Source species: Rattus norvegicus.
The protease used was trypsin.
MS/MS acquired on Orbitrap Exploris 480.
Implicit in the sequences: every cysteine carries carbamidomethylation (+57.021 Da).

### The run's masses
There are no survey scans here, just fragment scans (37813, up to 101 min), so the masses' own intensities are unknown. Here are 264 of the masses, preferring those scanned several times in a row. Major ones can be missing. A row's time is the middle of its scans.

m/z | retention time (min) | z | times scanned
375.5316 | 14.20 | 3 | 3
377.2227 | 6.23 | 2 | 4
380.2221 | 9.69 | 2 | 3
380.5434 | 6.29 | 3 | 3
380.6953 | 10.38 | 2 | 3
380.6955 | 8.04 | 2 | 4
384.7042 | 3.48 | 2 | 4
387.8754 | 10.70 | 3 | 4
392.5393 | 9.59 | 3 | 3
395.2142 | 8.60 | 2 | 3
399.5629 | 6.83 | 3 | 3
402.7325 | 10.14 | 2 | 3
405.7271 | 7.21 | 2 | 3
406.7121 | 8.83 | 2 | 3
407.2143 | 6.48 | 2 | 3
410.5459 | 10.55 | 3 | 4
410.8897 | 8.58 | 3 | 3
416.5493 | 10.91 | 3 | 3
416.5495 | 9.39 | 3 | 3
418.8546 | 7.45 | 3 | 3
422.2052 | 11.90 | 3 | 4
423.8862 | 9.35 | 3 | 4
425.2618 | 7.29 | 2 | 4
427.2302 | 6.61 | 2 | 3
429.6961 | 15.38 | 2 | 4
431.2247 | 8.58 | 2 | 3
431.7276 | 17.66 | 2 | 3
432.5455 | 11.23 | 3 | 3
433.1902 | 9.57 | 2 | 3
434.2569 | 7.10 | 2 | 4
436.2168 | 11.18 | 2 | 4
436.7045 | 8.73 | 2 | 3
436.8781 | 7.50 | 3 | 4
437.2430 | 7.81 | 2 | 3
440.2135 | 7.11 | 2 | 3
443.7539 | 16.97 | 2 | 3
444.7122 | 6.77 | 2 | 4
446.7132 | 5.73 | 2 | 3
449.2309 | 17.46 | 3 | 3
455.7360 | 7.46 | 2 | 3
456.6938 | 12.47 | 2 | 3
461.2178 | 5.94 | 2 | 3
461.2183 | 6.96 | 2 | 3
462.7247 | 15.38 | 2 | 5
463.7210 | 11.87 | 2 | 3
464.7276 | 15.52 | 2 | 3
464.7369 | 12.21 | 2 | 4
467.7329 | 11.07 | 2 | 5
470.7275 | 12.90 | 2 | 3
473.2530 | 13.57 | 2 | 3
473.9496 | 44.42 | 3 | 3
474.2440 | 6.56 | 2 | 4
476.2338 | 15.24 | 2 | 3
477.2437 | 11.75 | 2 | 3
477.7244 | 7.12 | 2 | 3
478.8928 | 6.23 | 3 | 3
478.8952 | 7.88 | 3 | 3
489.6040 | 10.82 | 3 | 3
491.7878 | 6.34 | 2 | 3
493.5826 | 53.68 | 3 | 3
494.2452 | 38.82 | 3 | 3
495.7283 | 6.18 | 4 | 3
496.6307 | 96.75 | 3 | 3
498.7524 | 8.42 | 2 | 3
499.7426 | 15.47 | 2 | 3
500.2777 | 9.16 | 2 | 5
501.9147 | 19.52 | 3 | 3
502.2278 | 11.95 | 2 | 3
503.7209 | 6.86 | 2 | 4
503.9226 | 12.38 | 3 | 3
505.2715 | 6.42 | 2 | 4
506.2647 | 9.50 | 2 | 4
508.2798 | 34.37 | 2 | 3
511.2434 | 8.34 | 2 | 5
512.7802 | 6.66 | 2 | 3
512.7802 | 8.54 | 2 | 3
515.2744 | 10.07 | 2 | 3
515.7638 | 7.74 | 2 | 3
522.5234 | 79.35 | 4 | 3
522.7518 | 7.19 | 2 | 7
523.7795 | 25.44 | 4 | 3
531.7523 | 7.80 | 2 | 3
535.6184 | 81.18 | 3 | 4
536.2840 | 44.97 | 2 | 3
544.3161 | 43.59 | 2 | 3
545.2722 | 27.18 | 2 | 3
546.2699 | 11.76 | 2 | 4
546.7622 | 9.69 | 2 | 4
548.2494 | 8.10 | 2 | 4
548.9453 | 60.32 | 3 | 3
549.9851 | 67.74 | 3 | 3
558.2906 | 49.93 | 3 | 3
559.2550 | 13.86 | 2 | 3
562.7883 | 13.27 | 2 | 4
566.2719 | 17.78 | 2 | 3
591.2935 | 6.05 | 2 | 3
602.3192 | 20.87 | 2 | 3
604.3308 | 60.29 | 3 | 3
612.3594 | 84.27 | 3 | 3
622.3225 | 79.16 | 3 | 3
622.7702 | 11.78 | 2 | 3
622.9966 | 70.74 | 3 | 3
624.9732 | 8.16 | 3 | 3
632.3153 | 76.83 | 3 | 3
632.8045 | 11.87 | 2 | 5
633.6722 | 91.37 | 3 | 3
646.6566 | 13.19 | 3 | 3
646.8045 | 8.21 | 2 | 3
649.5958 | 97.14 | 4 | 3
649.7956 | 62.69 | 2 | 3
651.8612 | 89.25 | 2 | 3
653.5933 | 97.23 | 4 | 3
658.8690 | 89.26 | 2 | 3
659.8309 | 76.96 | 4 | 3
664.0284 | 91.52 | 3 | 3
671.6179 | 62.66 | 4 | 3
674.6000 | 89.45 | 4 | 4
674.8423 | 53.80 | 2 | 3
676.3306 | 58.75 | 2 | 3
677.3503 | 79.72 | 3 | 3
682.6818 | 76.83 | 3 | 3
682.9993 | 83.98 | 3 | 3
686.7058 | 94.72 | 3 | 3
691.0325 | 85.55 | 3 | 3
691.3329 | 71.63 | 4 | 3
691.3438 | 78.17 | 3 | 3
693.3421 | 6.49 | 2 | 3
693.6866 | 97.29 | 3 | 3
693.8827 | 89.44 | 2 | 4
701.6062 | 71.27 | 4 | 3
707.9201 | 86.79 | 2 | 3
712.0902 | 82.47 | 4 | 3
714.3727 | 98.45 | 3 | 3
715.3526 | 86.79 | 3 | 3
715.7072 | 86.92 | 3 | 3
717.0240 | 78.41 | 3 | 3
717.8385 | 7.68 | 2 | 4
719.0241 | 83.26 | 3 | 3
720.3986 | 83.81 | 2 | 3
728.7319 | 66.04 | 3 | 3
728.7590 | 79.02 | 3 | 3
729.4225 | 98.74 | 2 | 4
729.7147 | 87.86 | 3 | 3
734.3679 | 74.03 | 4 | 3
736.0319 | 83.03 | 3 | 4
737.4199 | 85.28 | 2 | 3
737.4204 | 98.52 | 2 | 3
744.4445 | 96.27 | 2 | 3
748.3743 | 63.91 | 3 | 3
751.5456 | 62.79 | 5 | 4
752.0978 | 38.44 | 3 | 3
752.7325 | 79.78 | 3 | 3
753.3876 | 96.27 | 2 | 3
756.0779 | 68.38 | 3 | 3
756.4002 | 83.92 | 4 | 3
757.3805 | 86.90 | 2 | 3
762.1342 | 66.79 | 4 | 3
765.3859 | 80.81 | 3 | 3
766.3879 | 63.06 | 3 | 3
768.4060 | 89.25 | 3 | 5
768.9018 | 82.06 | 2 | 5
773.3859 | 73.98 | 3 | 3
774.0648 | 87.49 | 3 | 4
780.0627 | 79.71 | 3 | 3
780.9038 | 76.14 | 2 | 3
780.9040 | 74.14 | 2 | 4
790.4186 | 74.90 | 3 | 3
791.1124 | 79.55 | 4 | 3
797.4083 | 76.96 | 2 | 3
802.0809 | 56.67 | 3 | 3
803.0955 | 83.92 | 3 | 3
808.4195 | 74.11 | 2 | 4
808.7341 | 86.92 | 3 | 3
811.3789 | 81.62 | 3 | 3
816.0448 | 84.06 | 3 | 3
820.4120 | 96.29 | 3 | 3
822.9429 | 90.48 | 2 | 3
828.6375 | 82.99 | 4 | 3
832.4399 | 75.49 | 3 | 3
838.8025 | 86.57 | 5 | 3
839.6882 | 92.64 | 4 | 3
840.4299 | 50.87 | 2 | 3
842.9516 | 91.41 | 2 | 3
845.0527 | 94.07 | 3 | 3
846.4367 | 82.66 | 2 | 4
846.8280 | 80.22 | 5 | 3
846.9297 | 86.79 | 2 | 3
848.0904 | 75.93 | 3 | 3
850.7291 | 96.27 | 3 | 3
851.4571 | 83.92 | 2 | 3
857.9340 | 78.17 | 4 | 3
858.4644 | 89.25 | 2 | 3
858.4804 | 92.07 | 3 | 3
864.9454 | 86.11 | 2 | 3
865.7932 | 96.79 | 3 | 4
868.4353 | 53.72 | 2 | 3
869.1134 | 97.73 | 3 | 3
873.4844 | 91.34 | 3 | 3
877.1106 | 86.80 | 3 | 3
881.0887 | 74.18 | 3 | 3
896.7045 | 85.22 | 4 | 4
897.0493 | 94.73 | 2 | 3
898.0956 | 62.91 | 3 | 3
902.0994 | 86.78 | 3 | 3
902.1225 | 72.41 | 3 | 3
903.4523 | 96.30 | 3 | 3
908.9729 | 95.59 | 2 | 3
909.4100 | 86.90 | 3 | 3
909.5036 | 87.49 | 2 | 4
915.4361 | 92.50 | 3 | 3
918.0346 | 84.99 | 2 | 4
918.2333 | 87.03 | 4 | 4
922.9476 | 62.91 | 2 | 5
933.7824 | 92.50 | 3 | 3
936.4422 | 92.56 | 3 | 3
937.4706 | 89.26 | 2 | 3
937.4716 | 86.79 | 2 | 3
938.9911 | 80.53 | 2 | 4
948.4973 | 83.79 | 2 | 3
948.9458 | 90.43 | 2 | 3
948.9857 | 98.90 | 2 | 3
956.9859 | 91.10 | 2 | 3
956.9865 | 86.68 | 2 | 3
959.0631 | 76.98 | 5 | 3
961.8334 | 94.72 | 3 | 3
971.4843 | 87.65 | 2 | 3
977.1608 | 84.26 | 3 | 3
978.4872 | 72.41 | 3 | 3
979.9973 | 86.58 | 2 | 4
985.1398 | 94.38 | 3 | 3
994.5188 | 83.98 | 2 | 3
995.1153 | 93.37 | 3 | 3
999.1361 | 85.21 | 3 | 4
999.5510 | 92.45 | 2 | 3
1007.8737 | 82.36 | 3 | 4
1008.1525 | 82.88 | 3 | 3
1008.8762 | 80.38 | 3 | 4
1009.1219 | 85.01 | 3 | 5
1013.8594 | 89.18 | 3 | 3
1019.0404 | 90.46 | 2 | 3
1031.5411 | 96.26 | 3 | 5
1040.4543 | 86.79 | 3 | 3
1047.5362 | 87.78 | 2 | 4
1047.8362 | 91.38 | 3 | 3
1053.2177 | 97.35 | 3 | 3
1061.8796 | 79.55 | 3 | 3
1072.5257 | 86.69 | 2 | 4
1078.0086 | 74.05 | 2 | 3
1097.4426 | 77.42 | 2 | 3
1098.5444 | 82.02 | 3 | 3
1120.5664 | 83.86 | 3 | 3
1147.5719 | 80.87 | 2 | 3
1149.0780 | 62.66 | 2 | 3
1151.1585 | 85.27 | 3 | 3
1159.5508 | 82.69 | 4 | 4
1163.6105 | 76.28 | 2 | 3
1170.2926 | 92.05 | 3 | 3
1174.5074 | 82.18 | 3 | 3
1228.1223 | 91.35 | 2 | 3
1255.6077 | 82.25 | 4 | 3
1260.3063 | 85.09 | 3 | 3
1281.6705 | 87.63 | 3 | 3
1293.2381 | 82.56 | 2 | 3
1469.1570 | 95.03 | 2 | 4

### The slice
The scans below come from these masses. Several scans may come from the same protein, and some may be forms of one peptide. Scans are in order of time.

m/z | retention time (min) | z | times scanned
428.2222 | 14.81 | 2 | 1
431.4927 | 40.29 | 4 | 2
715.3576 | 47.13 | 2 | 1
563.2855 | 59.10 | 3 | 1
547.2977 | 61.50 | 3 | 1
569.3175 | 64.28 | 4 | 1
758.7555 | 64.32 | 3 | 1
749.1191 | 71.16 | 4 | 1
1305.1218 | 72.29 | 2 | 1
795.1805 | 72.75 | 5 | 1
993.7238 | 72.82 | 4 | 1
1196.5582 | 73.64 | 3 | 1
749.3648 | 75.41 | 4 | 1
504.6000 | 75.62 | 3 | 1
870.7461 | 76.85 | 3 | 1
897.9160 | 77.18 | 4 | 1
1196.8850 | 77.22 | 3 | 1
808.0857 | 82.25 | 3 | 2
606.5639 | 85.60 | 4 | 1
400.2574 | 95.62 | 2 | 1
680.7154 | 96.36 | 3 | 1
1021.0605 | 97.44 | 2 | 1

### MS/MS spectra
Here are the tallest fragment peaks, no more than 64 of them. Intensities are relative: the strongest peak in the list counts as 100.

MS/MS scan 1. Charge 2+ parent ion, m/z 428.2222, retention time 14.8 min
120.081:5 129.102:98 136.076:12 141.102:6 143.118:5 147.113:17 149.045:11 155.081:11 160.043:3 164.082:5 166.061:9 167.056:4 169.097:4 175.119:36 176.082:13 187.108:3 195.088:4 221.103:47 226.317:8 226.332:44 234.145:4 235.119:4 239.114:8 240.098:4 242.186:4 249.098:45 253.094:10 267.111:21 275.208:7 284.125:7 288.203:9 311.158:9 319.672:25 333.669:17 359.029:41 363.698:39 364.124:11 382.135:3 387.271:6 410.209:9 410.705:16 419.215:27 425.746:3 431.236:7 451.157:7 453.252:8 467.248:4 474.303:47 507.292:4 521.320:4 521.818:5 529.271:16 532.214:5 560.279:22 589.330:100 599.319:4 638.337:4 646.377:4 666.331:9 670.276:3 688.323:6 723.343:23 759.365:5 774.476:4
Peak identities:
y1: 175.119
a2: 239.114
b2-H2O: 249.098
b2: 267.111
y2: 288.203
y6 2+: 363.698
b3-H2O: 364.124
b3: 382.135
y3: 387.271
precursor-H2O 2+: 419.215
b4-H2O: 451.157
y4: 474.303
y5: 589.330
First choice: EHDSVLR
Match confidence: high
Source protein: Aspartate aminotransferase, cytoplasmic (Got1, P13221)

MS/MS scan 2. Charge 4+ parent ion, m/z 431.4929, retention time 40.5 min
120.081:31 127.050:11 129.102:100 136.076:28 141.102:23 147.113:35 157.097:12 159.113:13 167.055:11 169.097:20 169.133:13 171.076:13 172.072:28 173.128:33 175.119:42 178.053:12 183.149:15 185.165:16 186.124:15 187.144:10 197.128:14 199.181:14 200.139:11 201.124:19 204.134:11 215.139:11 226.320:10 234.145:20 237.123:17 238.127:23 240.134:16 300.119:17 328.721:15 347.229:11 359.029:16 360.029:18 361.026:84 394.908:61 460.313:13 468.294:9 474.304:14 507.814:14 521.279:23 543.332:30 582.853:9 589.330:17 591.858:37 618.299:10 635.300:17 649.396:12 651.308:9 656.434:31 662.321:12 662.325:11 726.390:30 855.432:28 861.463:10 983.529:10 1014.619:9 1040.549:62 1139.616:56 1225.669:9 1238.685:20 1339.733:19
Compared with scan 1, this peptide measures about 867.51 Da heavier. The peaks in common include that scan's y1, y4 and y5.
Peak identities:
a2: 129.102
b2: 157.097
y1: 175.119
y4: 474.304
y5: 589.330
y6: 726.390
y7: 855.432
y8: 983.529
y9: 1040.549
y10: 1139.616
y11: 1238.685
y12: 1339.733
First choice: VGNLTVVGKEHDSVLR
Match confidence: very high
Source protein: Aspartate aminotransferase, cytoplasmic (Got1, P13221)

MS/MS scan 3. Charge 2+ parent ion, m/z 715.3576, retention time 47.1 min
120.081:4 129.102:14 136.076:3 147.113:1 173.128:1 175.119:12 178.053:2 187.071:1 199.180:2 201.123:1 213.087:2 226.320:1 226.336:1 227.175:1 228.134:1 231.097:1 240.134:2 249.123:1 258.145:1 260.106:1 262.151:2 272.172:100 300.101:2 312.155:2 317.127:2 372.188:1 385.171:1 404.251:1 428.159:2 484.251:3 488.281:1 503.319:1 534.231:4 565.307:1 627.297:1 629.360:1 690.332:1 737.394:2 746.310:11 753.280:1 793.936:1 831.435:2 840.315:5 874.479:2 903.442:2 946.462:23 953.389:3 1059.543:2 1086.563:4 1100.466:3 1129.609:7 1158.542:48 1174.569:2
Peak identities:
immonium F: 120.081
y1: 175.119
internal AD: 187.071
a2: 199.180
internal DP: 213.087
b2: 227.175
y2: 272.172
y4: 484.251
internal DFRD: 534.231
b7: 831.435
b8: 946.462
b10: 1158.542
First choice: LIADFRDDPDPR
Match confidence: high
Source protein: Aspartate aminotransferase, cytoplasmic (Got1, P13221)

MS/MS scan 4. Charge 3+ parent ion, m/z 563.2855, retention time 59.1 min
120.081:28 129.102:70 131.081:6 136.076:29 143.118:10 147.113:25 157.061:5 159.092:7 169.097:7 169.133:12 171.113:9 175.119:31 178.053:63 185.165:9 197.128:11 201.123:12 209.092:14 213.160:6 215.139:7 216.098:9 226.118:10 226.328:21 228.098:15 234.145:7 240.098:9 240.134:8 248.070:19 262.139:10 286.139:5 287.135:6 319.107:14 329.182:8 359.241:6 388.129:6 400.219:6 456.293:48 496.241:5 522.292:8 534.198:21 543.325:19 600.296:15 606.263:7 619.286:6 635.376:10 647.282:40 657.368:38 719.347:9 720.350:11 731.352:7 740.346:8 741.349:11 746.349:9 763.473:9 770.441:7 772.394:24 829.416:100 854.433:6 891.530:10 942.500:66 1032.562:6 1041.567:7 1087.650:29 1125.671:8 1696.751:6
Peak identities:
internal LG-CO: 143.118
internal PA: 169.097
internal LG: 171.113
y1: 175.119
internal LV-CO: 185.165
internal LV: 213.160
internal SQ: 216.098
b2: 248.070
internal LGD: 286.139
internal ASQ: 287.135
b3: 319.107
internal SQL: 329.182
y3: 359.241
b4-H2O: 388.129
internal ASQL: 400.219
y4: 456.293
b5: 534.198
y5: 543.325
a6: 619.286
b6: 647.282
y6: 657.368
b7: 746.349
y7: 772.394
y8: 829.416
y9: 942.500
y10: 1041.567
First choice: SCASQLVLGDNSPALR
Match confidence: very high
Source protein: Aspartate aminotransferase, cytoplasmic (Got1, P13221)

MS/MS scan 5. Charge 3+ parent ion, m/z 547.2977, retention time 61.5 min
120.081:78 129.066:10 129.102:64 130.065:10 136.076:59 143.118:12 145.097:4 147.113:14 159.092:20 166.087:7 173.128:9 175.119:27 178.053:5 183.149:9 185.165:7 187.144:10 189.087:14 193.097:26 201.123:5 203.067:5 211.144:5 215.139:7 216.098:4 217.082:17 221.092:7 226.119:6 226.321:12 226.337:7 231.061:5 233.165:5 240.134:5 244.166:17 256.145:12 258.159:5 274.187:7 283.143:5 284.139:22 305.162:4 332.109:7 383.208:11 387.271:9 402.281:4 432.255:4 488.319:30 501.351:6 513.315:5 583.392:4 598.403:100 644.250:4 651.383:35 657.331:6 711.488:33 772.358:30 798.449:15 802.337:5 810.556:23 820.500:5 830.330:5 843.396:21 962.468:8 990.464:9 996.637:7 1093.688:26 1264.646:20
Peak identities:
y1-H2O: 129.102
y1: 147.113
immonium W: 159.092
a2: 189.087
b2: 217.082
b3: 332.109
internal PWV: 383.208
y3: 402.281
y4: 501.351
y5: 598.403
b6: 644.250
y6: 711.488
a7: 802.337
y7: 810.556
b7: 830.330
y8: 996.637
y9: 1093.688
First choice: TDDSQPWVLPVVRK
Match confidence: very high
Source protein: Aspartate aminotransferase, cytoplasmic (Got1, P13221)

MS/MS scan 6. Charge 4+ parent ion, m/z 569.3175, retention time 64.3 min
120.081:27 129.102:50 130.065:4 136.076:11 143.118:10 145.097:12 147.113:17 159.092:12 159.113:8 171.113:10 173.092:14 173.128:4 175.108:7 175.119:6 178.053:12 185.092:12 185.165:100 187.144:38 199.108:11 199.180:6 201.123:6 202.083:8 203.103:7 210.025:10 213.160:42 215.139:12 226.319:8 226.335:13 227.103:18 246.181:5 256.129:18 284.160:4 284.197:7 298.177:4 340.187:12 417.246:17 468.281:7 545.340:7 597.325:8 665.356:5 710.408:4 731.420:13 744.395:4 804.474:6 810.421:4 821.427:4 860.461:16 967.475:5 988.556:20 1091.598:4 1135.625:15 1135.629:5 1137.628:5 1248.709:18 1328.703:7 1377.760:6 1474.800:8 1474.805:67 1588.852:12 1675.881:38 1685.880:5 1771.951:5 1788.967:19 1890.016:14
Peak identities:
immonium F: 120.081
y1-H2O: 129.102
internal VA-CO: 143.118
internal AT-CO: 145.097
y1: 147.113
immonium W: 159.092
internal VA: 171.113
internal AT: 173.092
internal LS-CO: 173.128
internal TT-CO: 175.108
internal TT-H2O: 185.092
a2: 185.165
internal TL-CO: 187.144
internal PE-CO: 199.108
internal LS: 201.123
internal SN: 202.083
internal TT: 203.103
b2: 213.160
internal TL: 215.139
internal PE: 227.103
y2: 246.181
b3: 284.197
internal PEL: 340.187
y4: 417.246
b5-H2O: 468.281
y5: 545.340
y6: 731.420
internal PELFKE: 744.395
y7: 860.461
y8: 988.556
y9: 1135.625
precursor 2+: 1137.628
y10: 1248.709
y11: 1377.760
y12: 1474.805
y13: 1588.852
y14: 1675.881
y15-NH3: 1771.951
y15: 1788.967
y16: 1890.016
First choice: IVATTLSNPELFKEWKGNVK
Match confidence: very high
Source protein: Aspartate aminotransferase, cytoplasmic (Got1, P13221)

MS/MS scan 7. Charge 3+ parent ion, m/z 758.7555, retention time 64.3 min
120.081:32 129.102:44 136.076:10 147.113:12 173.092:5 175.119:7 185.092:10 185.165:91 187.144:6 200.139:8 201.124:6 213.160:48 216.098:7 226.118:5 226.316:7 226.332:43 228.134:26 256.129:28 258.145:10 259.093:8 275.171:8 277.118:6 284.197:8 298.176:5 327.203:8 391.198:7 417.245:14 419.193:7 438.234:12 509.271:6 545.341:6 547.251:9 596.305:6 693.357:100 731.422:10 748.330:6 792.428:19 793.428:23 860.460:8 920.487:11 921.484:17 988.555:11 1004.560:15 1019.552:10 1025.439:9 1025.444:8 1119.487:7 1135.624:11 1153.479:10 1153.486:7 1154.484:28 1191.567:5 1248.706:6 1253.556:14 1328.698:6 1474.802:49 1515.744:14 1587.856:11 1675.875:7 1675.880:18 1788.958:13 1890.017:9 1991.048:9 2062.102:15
Same neutral mass as scan 6, at another charge and at about the same time. Recurring here: scan 6's y7, y8, y9, y10, y12, y14, y15 and y16.
Peak identities:
immonium F: 120.081
y1-H2O: 129.102
y1: 147.113
a2: 185.165
b2: 213.160
b3: 284.197
y4: 417.245
y5: 545.341
y6: 731.422
y7: 860.460
y8: 988.555
y9: 1135.624
y10: 1248.706
y12: 1474.802
y14: 1675.880
y15: 1788.958
y16: 1890.017
y17: 1991.048
y18: 2062.102
First choice: IVATTLSNPELFKEWKGNVK
Match confidence: very high
Source protein: Aspartate aminotransferase, cytoplasmic (Got1, P13221)
Likely co-fragmented peptide: MDKNASTFEEVVQVPSAYQK, charge 3, m/z 757.70; its peaks: y2 275.171, y3 438.234, y4 509.271, y5 596.305, y6 693.357, b7 748.330, y7 792.428, y8 920.487, y9 1019.552, b10 1153.486

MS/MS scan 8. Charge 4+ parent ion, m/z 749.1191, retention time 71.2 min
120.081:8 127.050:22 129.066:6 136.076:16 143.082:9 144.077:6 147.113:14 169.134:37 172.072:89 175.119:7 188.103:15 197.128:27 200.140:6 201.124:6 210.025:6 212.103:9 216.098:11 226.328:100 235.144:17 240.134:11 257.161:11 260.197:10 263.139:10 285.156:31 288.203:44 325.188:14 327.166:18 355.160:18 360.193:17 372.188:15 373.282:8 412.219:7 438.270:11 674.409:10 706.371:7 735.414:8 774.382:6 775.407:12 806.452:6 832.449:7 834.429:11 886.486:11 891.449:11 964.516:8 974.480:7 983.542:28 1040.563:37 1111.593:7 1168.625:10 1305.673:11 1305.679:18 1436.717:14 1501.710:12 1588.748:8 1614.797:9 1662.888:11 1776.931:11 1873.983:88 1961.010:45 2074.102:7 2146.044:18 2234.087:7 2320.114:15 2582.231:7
Peak identities:
immonium F: 120.081
immonium Y: 136.076
y1: 175.119
a2: 188.103
b2: 216.098
y4-H2O 2+: 257.161
a3: 285.156
y2: 288.203
internal PVY: 360.193
b4: 412.219
y6: 735.414
y7: 806.452
y9: 964.516
y17 2+: 974.480
y10: 1111.593
y15-H2O: 1614.797
y19: 2146.044
y21: 2320.114
y23: 2582.231
First choice: NTPVYVSSPTWENHNGVFSAAGFKDIR
Match confidence: high
Source protein: Aspartate aminotransferase, cytoplasmic (Got1, P13221)
Likely co-fragmented peptide: GNLSPNLLMHQGPPDTAELIK, charge 3, m/z 749.06; its peaks: y1 147.113, b2 172.072, y2 260.197, b4 372.188, y3 373.282, y6 674.409, y8 886.486, y9 983.542, y10 1040.563, y11 1168.625, y12 1305.679, y13 1436.717, y15 1662.888, y16 1776.931, y17 1873.983, y18 1961.010, y19 2074.102

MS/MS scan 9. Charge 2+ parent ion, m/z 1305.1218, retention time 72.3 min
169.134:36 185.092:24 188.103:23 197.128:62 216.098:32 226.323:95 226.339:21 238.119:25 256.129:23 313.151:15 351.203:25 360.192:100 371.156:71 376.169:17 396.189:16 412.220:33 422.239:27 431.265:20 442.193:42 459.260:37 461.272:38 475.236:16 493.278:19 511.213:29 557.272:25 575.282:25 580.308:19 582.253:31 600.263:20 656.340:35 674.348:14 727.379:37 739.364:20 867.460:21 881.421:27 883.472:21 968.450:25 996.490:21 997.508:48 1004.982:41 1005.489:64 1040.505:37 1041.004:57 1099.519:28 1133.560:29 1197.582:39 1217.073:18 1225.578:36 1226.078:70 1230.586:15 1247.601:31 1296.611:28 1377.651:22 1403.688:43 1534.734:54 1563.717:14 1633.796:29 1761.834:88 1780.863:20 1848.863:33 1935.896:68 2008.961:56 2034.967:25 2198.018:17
Compared with scan 8, the neutral mass is about 384.22 Da lighter. The peaks in common include that scan's b2 and b4. Moved by the same mass: that scan's y6 to 351.203 (y3 here), y7 to 422.239 (y4 here), y9 to 580.308 (y6 here), y10 to 727.379 (y7 here), y19 to 1761.834 (y16 here).
Peak identities:
a2: 188.103
b2: 216.098
b3: 313.151
y3: 351.203
internal PVY: 360.192
b4: 412.220
y4: 422.239
internal PVYV: 459.260
y5: 493.278
b5-H2O: 557.272
b5: 575.282
y6: 580.308
b6-H2O: 656.340
b6: 674.348
y7: 727.379
y16 2+: 881.421
y9: 883.472
y18 2+: 968.450
y10: 997.508
y20 2+: 1099.519
y22 2+: 1197.582
precursor-NH3 2+: 1296.611
y13: 1377.651
y14: 1563.717
y16: 1761.834
y17: 1848.863
y18: 1935.896
y19: 2034.967
y20: 2198.018
First choice: NTPVYVSSPTWENHNGVFSAAGFK
Match confidence: very high
Source protein: Aspartate aminotransferase, cytoplasmic (Got1, P13221)

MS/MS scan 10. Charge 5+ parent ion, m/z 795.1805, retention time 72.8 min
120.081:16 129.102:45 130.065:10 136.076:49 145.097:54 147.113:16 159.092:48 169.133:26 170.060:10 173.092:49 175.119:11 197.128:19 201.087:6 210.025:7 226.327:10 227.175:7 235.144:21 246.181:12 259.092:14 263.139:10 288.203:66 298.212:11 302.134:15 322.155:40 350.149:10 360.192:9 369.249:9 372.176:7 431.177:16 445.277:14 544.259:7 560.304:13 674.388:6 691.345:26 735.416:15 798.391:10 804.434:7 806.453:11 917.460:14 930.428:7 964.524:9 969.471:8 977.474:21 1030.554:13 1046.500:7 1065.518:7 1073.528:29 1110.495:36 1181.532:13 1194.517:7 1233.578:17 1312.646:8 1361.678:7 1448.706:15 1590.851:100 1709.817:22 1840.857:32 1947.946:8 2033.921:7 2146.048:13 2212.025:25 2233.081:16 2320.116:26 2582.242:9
Against scan 8, the neutral mass is about 978.42 Da heavier. Shared peaks include scan 8's y1, y2, y6, y7, y9, y19, y21 and y23. Moved by the same mass: scan 8's b2 to 1194.517 (b10 here).
Peak identities:
immonium F: 120.081
immonium Y: 136.076
immonium W: 159.092
y1: 175.119
y2: 288.203
a2: 322.155
b2: 350.149
internal PVY: 360.192
y6: 735.416
y7: 806.453
y9: 964.524
y19 2+: 1073.528
b10: 1194.517
y17: 1947.946
y19: 2146.048
y20: 2233.081
y21: 2320.116
y23: 2582.242
First choice: WYNGTDNKNTPVYVSSPTWENHNGVFSAAGFKDIR
Match confidence: high
Source protein: Aspartate aminotransferase, cytoplasmic (Got1, P13221)

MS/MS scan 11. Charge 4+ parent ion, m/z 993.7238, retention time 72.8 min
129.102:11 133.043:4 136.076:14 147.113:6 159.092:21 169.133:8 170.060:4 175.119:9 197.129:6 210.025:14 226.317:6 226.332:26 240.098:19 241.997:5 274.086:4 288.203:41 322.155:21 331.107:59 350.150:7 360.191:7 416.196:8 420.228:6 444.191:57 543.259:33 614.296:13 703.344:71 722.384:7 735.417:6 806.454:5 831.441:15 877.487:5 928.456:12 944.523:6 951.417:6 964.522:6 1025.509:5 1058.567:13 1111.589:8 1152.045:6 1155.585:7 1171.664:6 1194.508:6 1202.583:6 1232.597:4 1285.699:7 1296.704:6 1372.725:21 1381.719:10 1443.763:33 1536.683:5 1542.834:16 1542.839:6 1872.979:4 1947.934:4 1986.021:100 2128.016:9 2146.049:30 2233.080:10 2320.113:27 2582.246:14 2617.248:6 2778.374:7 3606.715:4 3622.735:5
Same neutral mass as scan 10, in a different charge state and at about the same time. Shared peaks include that scan's y6, y7, y9, y17, y19, y20, y21 and y23.
Peak identities:
immonium Y: 136.076
immonium W: 159.092
y1: 175.119
y2: 288.203
a2: 322.155
b2: 350.150
internal PVY: 360.191
y6: 735.417
y7: 806.454
y8: 877.487
y9: 964.522
y10: 1111.589
y21-NH3 2+: 1152.045
b10: 1194.508
y13: 1381.719
b13-NH3: 1536.683
y17: 1947.934
y19: 2146.049
y20: 2233.080
y21: 2320.113
y23: 2582.246
y25: 2778.374
y33: 3622.735
First choice: WYNGTDNKNTPVYVSSPTWENHNGVFSAAGFKDIR
Match confidence: high
Source protein: Aspartate aminotransferase, cytoplasmic (Got1, P13221)

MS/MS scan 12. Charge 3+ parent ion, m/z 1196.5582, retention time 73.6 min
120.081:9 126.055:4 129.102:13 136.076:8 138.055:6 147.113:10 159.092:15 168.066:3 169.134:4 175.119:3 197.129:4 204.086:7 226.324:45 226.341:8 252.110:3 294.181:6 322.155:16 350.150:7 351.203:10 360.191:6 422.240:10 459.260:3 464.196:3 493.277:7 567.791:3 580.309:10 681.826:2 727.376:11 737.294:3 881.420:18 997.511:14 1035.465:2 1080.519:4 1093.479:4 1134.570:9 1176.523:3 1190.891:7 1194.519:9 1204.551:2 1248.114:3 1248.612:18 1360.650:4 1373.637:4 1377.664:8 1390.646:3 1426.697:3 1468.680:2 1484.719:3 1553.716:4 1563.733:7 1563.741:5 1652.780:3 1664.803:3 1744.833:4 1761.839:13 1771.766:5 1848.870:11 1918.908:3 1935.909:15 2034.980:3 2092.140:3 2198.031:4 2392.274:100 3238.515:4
Against scan 11, this peptide measures about 384.21 Da lighter. Shared peaks include scan 11's b2 and b10. Shifted by that mass: scan 11's y6 to 351.203 (y3 here), y7 to 422.240 (y4 here), y8 to 493.277 (y5 here), y9 to 580.309 (y6 here), y10 to 727.376 (y7 here).
Peak identities:
immonium F: 120.081
y1-H2O: 129.102
immonium Y: 136.076
y1: 147.113
immonium W: 159.092
internal PV-CO: 169.134
internal PV: 197.129
internal NH: 252.110
y2: 294.181
a2: 322.155
b2: 350.150
y3: 351.203
internal PVY: 360.191
y4: 422.240
internal PVYV: 459.260
b3: 464.196
y5: 493.277
y11 2+: 567.791
y6: 580.309
y7: 727.376
b6: 737.294
y16 2+: 881.420
y10: 997.511
b9: 1093.479
y11: 1134.570
precursor-NH3 3+: 1190.891
b10: 1194.519
y23 2+: 1248.114
y12: 1248.612
y13: 1377.664
b12: 1390.646
b13: 1553.716
y14: 1563.733
b14: 1652.780
y15: 1664.803
y16: 1761.839
y17: 1848.870
y18: 1935.909
y19: 2034.980
y20: 2198.031
y30: 3238.515
First choice: WYNGTDNKNTPVYVSSPTWENHNGVFSAAGFK
Match confidence: very high
Source protein: Aspartate aminotransferase, cytoplasmic (Got1, P13221)

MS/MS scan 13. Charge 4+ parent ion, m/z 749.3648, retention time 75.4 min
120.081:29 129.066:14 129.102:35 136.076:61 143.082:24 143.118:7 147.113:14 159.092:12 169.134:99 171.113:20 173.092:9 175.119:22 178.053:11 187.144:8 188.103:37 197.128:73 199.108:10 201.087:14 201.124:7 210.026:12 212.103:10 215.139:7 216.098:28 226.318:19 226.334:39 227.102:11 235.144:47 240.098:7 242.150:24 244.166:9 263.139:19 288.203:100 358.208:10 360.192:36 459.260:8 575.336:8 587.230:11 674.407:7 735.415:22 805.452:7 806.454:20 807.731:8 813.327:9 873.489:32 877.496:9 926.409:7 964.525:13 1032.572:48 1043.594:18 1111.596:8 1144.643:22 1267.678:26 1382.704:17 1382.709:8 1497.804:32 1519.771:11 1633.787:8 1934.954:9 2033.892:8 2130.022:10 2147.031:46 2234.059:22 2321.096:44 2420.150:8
Compared with scan 8, the neutral mass is about 0.98 Da heavier. Shared peaks include that scan's b2, y1, y2, y6, y7, y9 and y10. Moved by the same mass: that scan's y19 to 2147.031, y21 to 2321.096.
Peak identities:
immonium F: 120.081
immonium Y: 136.076
immonium W: 159.092
y1: 175.119
a2: 188.103
b2: 216.098
y2: 288.203
internal PVY: 360.192
internal PVYV: 459.260
y6: 735.415
y7: 806.454
y8: 877.496
y9: 964.525
y10: 1111.596
y12: 1267.678
y13: 1382.709
y14: 1519.771
y19-NH3: 2130.022
y19: 2147.031
y20: 2234.059
y21: 2321.096
y22: 2420.150
First choice: NTPVYVSSPTWENHN[Deamidated]GVFSAAGFKDIR
Match confidence: very high
Source protein: Aspartate aminotransferase, cytoplasmic (Got1, P13221)

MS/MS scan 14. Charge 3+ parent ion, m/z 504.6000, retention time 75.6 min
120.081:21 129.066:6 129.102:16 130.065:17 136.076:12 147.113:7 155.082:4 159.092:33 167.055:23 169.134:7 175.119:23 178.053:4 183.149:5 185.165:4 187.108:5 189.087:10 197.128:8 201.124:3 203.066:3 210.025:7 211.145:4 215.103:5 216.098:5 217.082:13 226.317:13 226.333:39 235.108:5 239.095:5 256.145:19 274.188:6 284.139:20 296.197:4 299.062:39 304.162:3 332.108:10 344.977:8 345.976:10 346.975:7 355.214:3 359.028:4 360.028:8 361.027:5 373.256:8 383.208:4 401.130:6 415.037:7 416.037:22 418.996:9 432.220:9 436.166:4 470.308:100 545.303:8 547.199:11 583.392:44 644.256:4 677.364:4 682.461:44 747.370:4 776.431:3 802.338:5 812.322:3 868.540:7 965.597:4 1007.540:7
Relative to scan 5, the neutral mass is about 128.09 Da lighter. Recurring here: scan 5's b2, b3 and b6. Shifted by that mass: scan 5's y3 to 274.188 (y2 here), y4 to 373.256 (y3 here), y5 to 470.308 (y4 here), y6 to 583.392 (y5 here), y7 to 682.461 (y6 here).
Peak identities:
immonium W: 159.092
internal PV-CO: 169.134
y1: 175.119
internal LP-CO: 183.149
a2: 189.087
internal PV: 197.128
internal DS: 203.066
internal LP: 211.145
internal SQ: 216.098
b2: 217.082
internal PW-CO: 256.145
y2: 274.188
internal PW: 284.139
internal PVV: 296.197
b3: 332.108
y3: 373.256
internal PWV: 383.208
b4-H2O: 401.130
y4: 470.308
b5: 547.199
y5: 583.392
b6: 644.256
y6: 682.461
b7-H2O: 812.322
y7: 868.540
y8: 965.597
First choice: TDDSQPWVLPVVR
Match confidence: very high
Source protein: Aspartate aminotransferase, cytoplasmic (Got1, P13221)

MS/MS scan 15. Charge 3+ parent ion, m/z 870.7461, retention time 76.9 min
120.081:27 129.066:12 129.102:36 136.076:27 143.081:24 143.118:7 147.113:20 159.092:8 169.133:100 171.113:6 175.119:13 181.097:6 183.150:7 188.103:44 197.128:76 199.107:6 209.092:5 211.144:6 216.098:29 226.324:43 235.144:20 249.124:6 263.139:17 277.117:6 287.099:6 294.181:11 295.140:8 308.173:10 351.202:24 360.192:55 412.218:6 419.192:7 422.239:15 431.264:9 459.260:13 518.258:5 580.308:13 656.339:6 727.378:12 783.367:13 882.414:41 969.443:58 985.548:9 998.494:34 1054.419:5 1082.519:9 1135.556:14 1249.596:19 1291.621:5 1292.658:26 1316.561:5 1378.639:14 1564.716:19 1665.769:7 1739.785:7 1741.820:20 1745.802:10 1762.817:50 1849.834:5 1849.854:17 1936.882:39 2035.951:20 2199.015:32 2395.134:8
Compared with scan 9, the neutral mass is about 0.99 Da heavier. Recurring here: scan 9's b2, b4, y3, y4, y6 and y7. Moved by the same mass: that scan's y10 to 998.494, y13 to 1378.639, y14 to 1564.716, y16 to 1762.817, y17 to 1849.854.
Peak identities:
immonium F: 120.081
internal AG: 129.066
y1-H2O: 129.102
immonium Y: 136.076
internal AA: 143.081
y1: 147.113
immonium W: 159.092
internal PV-CO: 169.133
internal TP-CO: 171.113
internal TP-H2O: 181.097
a2: 188.103
internal PV: 197.128
internal TP: 199.107
b2: 216.098
internal VY-CO: 235.144
internal VY: 263.139
y2: 294.181
b3-H2O: 295.140
y3: 351.202
internal PVY: 360.192
b4: 412.218
internal N[Deamidated]GVF: 419.192
y4: 422.239
internal PVYV: 459.260
y6: 580.308
b6-H2O: 656.339
y7: 727.378
y10: 998.494
y11: 1135.556
y12: 1249.596
y13: 1378.639
y14: 1564.716
y15: 1665.769
y16-NH3: 1745.802
y16: 1762.817
y17: 1849.854
y18: 1936.882
y19: 2035.951
y20: 2199.015
y22: 2395.134
First choice: NTPVYVSSPTWENHN[Deamidated]GVFSAAGFK
Match confidence: high
Source protein: Aspartate aminotransferase, cytoplasmic (Got1, P13221)

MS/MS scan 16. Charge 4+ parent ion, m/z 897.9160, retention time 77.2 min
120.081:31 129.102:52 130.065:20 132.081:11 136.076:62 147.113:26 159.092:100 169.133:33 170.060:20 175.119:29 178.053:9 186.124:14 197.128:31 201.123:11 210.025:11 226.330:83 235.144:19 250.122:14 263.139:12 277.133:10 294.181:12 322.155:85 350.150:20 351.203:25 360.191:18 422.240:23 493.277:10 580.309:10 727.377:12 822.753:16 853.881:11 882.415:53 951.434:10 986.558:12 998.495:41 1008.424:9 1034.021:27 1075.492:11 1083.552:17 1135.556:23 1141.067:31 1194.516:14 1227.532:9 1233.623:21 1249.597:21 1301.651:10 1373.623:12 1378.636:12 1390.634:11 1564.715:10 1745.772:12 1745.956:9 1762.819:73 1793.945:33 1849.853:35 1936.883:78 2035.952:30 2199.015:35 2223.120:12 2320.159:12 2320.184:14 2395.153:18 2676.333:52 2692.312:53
Relative to scan 12, the neutral mass is about 0.98 Da heavier. Recurring here: that scan's b12, y1, y2, y3, y4, y5, y6 and y7. Moved by the same mass: that scan's y10 to 998.495, y11 to 1135.556, y12 to 1249.597, y13 to 1378.636, y14 to 1564.715.
Peak identities:
immonium F: 120.081
y1-H2O: 129.102
immonium Y: 136.076
y1: 147.113
immonium W: 159.092
internal PV-CO: 169.133
internal PV: 197.128
internal VY-CO: 235.144
internal VY: 263.139
y2: 294.181
a2: 322.155
b2: 350.150
y3: 351.203
internal PVY: 360.191
y4: 422.240
y5: 493.277
y6: 580.309
y7: 727.377
y10: 998.495
y11: 1135.556
b10: 1194.516
y12: 1249.597
b12-NH3: 1373.623
y13: 1378.636
b12: 1390.634
y14: 1564.715
y16: 1762.819
y17: 1849.853
y18: 1936.883
y19: 2035.952
y20: 2199.015
y22: 2395.153
First choice: WYNGTDNKNTPVYVSSPTWENHN[Deamidated]GVFSAAGFK
Match confidence: high
Source protein: Aspartate aminotransferase, cytoplasmic (Got1, P13221)

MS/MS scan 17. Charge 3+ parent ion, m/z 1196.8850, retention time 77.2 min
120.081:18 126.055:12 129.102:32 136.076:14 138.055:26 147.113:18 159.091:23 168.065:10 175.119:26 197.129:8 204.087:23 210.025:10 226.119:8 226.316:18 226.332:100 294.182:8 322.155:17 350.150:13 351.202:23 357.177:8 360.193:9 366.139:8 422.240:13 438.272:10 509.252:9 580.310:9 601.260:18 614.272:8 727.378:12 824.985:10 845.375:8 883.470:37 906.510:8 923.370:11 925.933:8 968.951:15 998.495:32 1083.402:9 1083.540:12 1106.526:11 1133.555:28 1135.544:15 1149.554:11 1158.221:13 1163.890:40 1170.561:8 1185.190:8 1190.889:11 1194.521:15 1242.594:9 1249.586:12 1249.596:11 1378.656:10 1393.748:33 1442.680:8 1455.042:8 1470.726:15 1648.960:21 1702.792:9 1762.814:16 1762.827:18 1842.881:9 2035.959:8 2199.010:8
The same neutral mass as scan 16, at another charge and at about the same time. Recurring here: scan 16's y6, y7, y10, y11, y12, y16, y19 and y20.
Peak identities:
immonium F: 120.081
y1-H2O: 129.102
immonium Y: 136.076
y1: 147.113
immonium W: 159.091
y2: 294.182
a2: 322.155
b2: 350.150
y3: 351.202
internal PVY: 360.193
y4: 422.240
y6: 580.310
y7: 727.378
y9: 883.470
y18 2+: 968.951
y10: 998.495
y11: 1135.544
y21 2+: 1149.554
precursor-H2O 3+: 1190.889
b10: 1194.521
y12: 1249.596
y16: 1762.814
y19: 2035.959
y20: 2199.010
First choice: WYNGTDNKNTPVYVSSPTWENHN[Deamidated]GVFSAAGFK
Match confidence: very high
Source protein: Aspartate aminotransferase, cytoplasmic (Got1, P13221)

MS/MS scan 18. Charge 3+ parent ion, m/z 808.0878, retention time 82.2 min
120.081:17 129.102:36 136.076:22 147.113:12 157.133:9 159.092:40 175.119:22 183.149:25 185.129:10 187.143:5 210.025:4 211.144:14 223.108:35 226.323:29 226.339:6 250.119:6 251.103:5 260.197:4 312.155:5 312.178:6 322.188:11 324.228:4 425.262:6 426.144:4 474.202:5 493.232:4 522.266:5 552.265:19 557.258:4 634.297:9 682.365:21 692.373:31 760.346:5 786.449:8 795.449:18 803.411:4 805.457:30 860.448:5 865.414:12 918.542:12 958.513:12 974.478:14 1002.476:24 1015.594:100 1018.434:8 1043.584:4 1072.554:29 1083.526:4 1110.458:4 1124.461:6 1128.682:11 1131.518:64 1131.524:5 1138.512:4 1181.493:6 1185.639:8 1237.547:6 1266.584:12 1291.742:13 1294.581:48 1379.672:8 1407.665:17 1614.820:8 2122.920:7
Peak identities:
immonium F: 120.081
immonium Y: 136.076
a2: 157.133
y1: 175.119
internal LP-CO: 183.149
b2: 185.129
internal LP: 211.144
y2: 322.188
internal LPI: 324.228
b9-NH3 2+: 493.232
y4: 522.266
b10-H2O 2+: 557.258
y6: 692.373
y7: 805.457
b8: 865.414
y8: 918.542
a9: 974.478
b9: 1002.476
y9: 1015.594
y10: 1128.682
b10: 1131.518
a11: 1266.584
y11: 1291.742
b11: 1294.581
a12: 1379.672
b12: 1407.665
First choice: IANDHSLNHEYLPILGLAEFR
Match confidence: very high
Source protein: Aspartate aminotransferase, cytoplasmic (Got1, P13221)

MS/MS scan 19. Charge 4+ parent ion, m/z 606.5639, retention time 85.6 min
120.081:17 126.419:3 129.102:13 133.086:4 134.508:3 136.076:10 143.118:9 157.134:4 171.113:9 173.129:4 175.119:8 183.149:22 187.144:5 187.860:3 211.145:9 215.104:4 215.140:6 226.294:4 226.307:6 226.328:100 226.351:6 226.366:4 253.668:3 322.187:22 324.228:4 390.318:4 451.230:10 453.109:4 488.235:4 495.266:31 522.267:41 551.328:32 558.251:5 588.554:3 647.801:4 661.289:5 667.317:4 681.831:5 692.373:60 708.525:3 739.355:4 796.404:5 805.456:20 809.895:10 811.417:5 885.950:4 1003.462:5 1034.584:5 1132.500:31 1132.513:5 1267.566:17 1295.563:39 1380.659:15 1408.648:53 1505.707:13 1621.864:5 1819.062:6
Peak identities:
immonium F: 120.081
immonium Y: 136.076
internal LG-CO: 143.118
a2: 157.134
internal LG: 171.113
y1: 175.119
internal LP-CO: 183.149
internal LP: 211.145
y2: 322.187
internal LPI: 324.228
y3: 451.230
y4: 522.267
y6: 692.373
y7: 805.456
b14 2+: 809.895
b16-H2O 2+: 885.950
b9: 1003.462
b10: 1132.500
a11: 1267.566
b11: 1295.563
a12: 1380.659
b12: 1408.648
b13: 1505.707
First choice: IAN[Deamidated]DHSLNHEYLPILGLAEFR
Match confidence: low
Other possibilities: IANDHSLN[Deamidated]HEYLPILGLAEFR (low)
Source protein: Aspartate aminotransferase, cytoplasmic (Got1, P13221)

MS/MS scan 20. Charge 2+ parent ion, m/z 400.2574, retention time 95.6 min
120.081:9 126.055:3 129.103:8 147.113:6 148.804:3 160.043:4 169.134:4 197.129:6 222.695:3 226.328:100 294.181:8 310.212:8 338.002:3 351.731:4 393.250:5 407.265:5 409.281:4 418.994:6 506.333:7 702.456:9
Peak identities:
immonium F: 120.081
y1-H2O: 129.103
y1: 147.113
b3: 294.181
internal PVL: 310.212
y6 2+: 351.731
y3: 393.250
b4: 407.265
internal PVLV: 409.281
b5: 506.333
y6: 702.456
First choice: PPVLVFK
Match confidence: very high
Source protein: Aspartate aminotransferase, cytoplasmic (Got1, P13221)

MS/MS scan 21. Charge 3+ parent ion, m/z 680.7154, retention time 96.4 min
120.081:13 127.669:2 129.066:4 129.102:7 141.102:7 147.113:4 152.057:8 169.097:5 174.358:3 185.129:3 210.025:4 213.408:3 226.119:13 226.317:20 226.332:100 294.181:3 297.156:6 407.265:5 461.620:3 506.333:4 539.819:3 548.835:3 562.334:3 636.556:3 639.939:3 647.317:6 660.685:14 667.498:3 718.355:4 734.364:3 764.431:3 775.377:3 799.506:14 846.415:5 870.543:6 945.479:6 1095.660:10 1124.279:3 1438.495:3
Peak identities:
immonium F: 120.081
y1-H2O: 129.102
a2: 141.102
y1: 147.113
b2: 169.097
y2: 294.181
internal PQA: 297.156
internal PPVL: 407.265
y4: 506.333
y10-NH3 2+: 539.819
b6: 647.317
b7: 718.355
y7: 799.506
b8: 846.415
y8: 870.543
b9: 945.479
y10: 1095.660
First choice: APPSFFAQVPQAPPVLVFK
Match confidence: very high
Source protein: Aspartate aminotransferase, cytoplasmic (Got1, P13221)

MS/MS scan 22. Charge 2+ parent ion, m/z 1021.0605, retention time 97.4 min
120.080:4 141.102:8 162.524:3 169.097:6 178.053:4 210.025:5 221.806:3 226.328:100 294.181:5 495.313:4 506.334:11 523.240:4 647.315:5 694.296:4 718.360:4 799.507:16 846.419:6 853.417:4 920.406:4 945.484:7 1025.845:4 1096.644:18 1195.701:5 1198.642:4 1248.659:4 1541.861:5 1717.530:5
Compared with scan 21, this peptide measures about 0.98 Da heavier. Shared peaks include scan 21's b2, b6, b7, b8, b9, y2, y4 and y7. Shifted by that mass: scan 21's y10 to 1096.644.
Peak identities:
immonium F: 120.080
a2: 141.102
b2: 169.097
y2: 294.181
y4: 506.334
b6: 647.315
b7: 718.360
y7: 799.507
b8: 846.419
b9: 945.484
y10: 1096.644
y11: 1195.701
y14: 1541.861
First choice: APPSFFAQVPQ[Deamidated]APPVLVFK
Match confidence: high
Source protein: Aspartate aminotransferase, cytoplasmic (Got1, P13221)

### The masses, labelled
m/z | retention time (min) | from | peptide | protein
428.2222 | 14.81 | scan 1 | EHDSVLR | Got1
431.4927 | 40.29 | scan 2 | VGNLTVVGKEHDSVLR | Got1
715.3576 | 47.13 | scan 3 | LIADFRDDPDPR | Got1
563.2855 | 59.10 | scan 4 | SCASQLVLGDNSPALR | Got1
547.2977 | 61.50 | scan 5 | TDDSQPWVLPVVRK | Got1
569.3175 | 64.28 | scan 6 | IVATTLSNPELFKEWKGNVK | Got1
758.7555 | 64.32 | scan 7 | IVATTLSNPELFKEWKGNVK | Got1
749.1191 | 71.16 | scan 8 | NTPVYVSSPTWENHNGVFSAAGFKDIR | Got1
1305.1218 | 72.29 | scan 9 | NTPVYVSSPTWENHNGVFSAAGFK | Got1
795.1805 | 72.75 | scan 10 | WYNGTDNKNTPVYVSSPTWENHNGVFSAAGFKDIR | Got1
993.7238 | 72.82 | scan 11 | WYNGTDNKNTPVYVSSPTWENHNGVFSAAGFKDIR | Got1
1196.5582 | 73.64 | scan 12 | WYNGTDNKNTPVYVSSPTWENHNGVFSAAGFK | Got1
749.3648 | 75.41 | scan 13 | NTPVYVSSPTWENHN[Deamidated]GVFSAAGFKDIR | Got1
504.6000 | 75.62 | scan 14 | TDDSQPWVLPVVR | Got1
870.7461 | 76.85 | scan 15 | NTPVYVSSPTWENHN[Deamidated]GVFSAAGFK | Got1
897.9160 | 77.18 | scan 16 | WYNGTDNKNTPVYVSSPTWENHN[Deamidated]GVFSAAGFK | Got1
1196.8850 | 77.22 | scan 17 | WYNGTDNKNTPVYVSSPTWENHN[Deamidated]GVFSAAGFK | Got1
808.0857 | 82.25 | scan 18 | IANDHSLNHEYLPILGLAEFR | Got1
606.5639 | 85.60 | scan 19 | IAN[Deamidated]DHSLNHEYLPILGLAEFR (site uncertain) | Got1
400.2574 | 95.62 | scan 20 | PPVLVFK | Got1
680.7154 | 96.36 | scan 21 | APPSFFAQVPQAPPVLVFK | Got1
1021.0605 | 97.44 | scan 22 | APPSFFAQVPQ[Deamidated]APPVLVFK | Got1

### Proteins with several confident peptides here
- Scans 1, 2, 3, 4, 5, 6, 7, 8, 9, 10, 11, 12, 13, 14, 15, 16, 17, 18, 19, 20, 21 and 22: 14 peptides of Aspartate aminotransferase, cytoplasmic (Got1, P13221). These scans cover residues 2-32, 43-56, 61-97, 123-157, 268-283 and 306-325 of its 413 residues.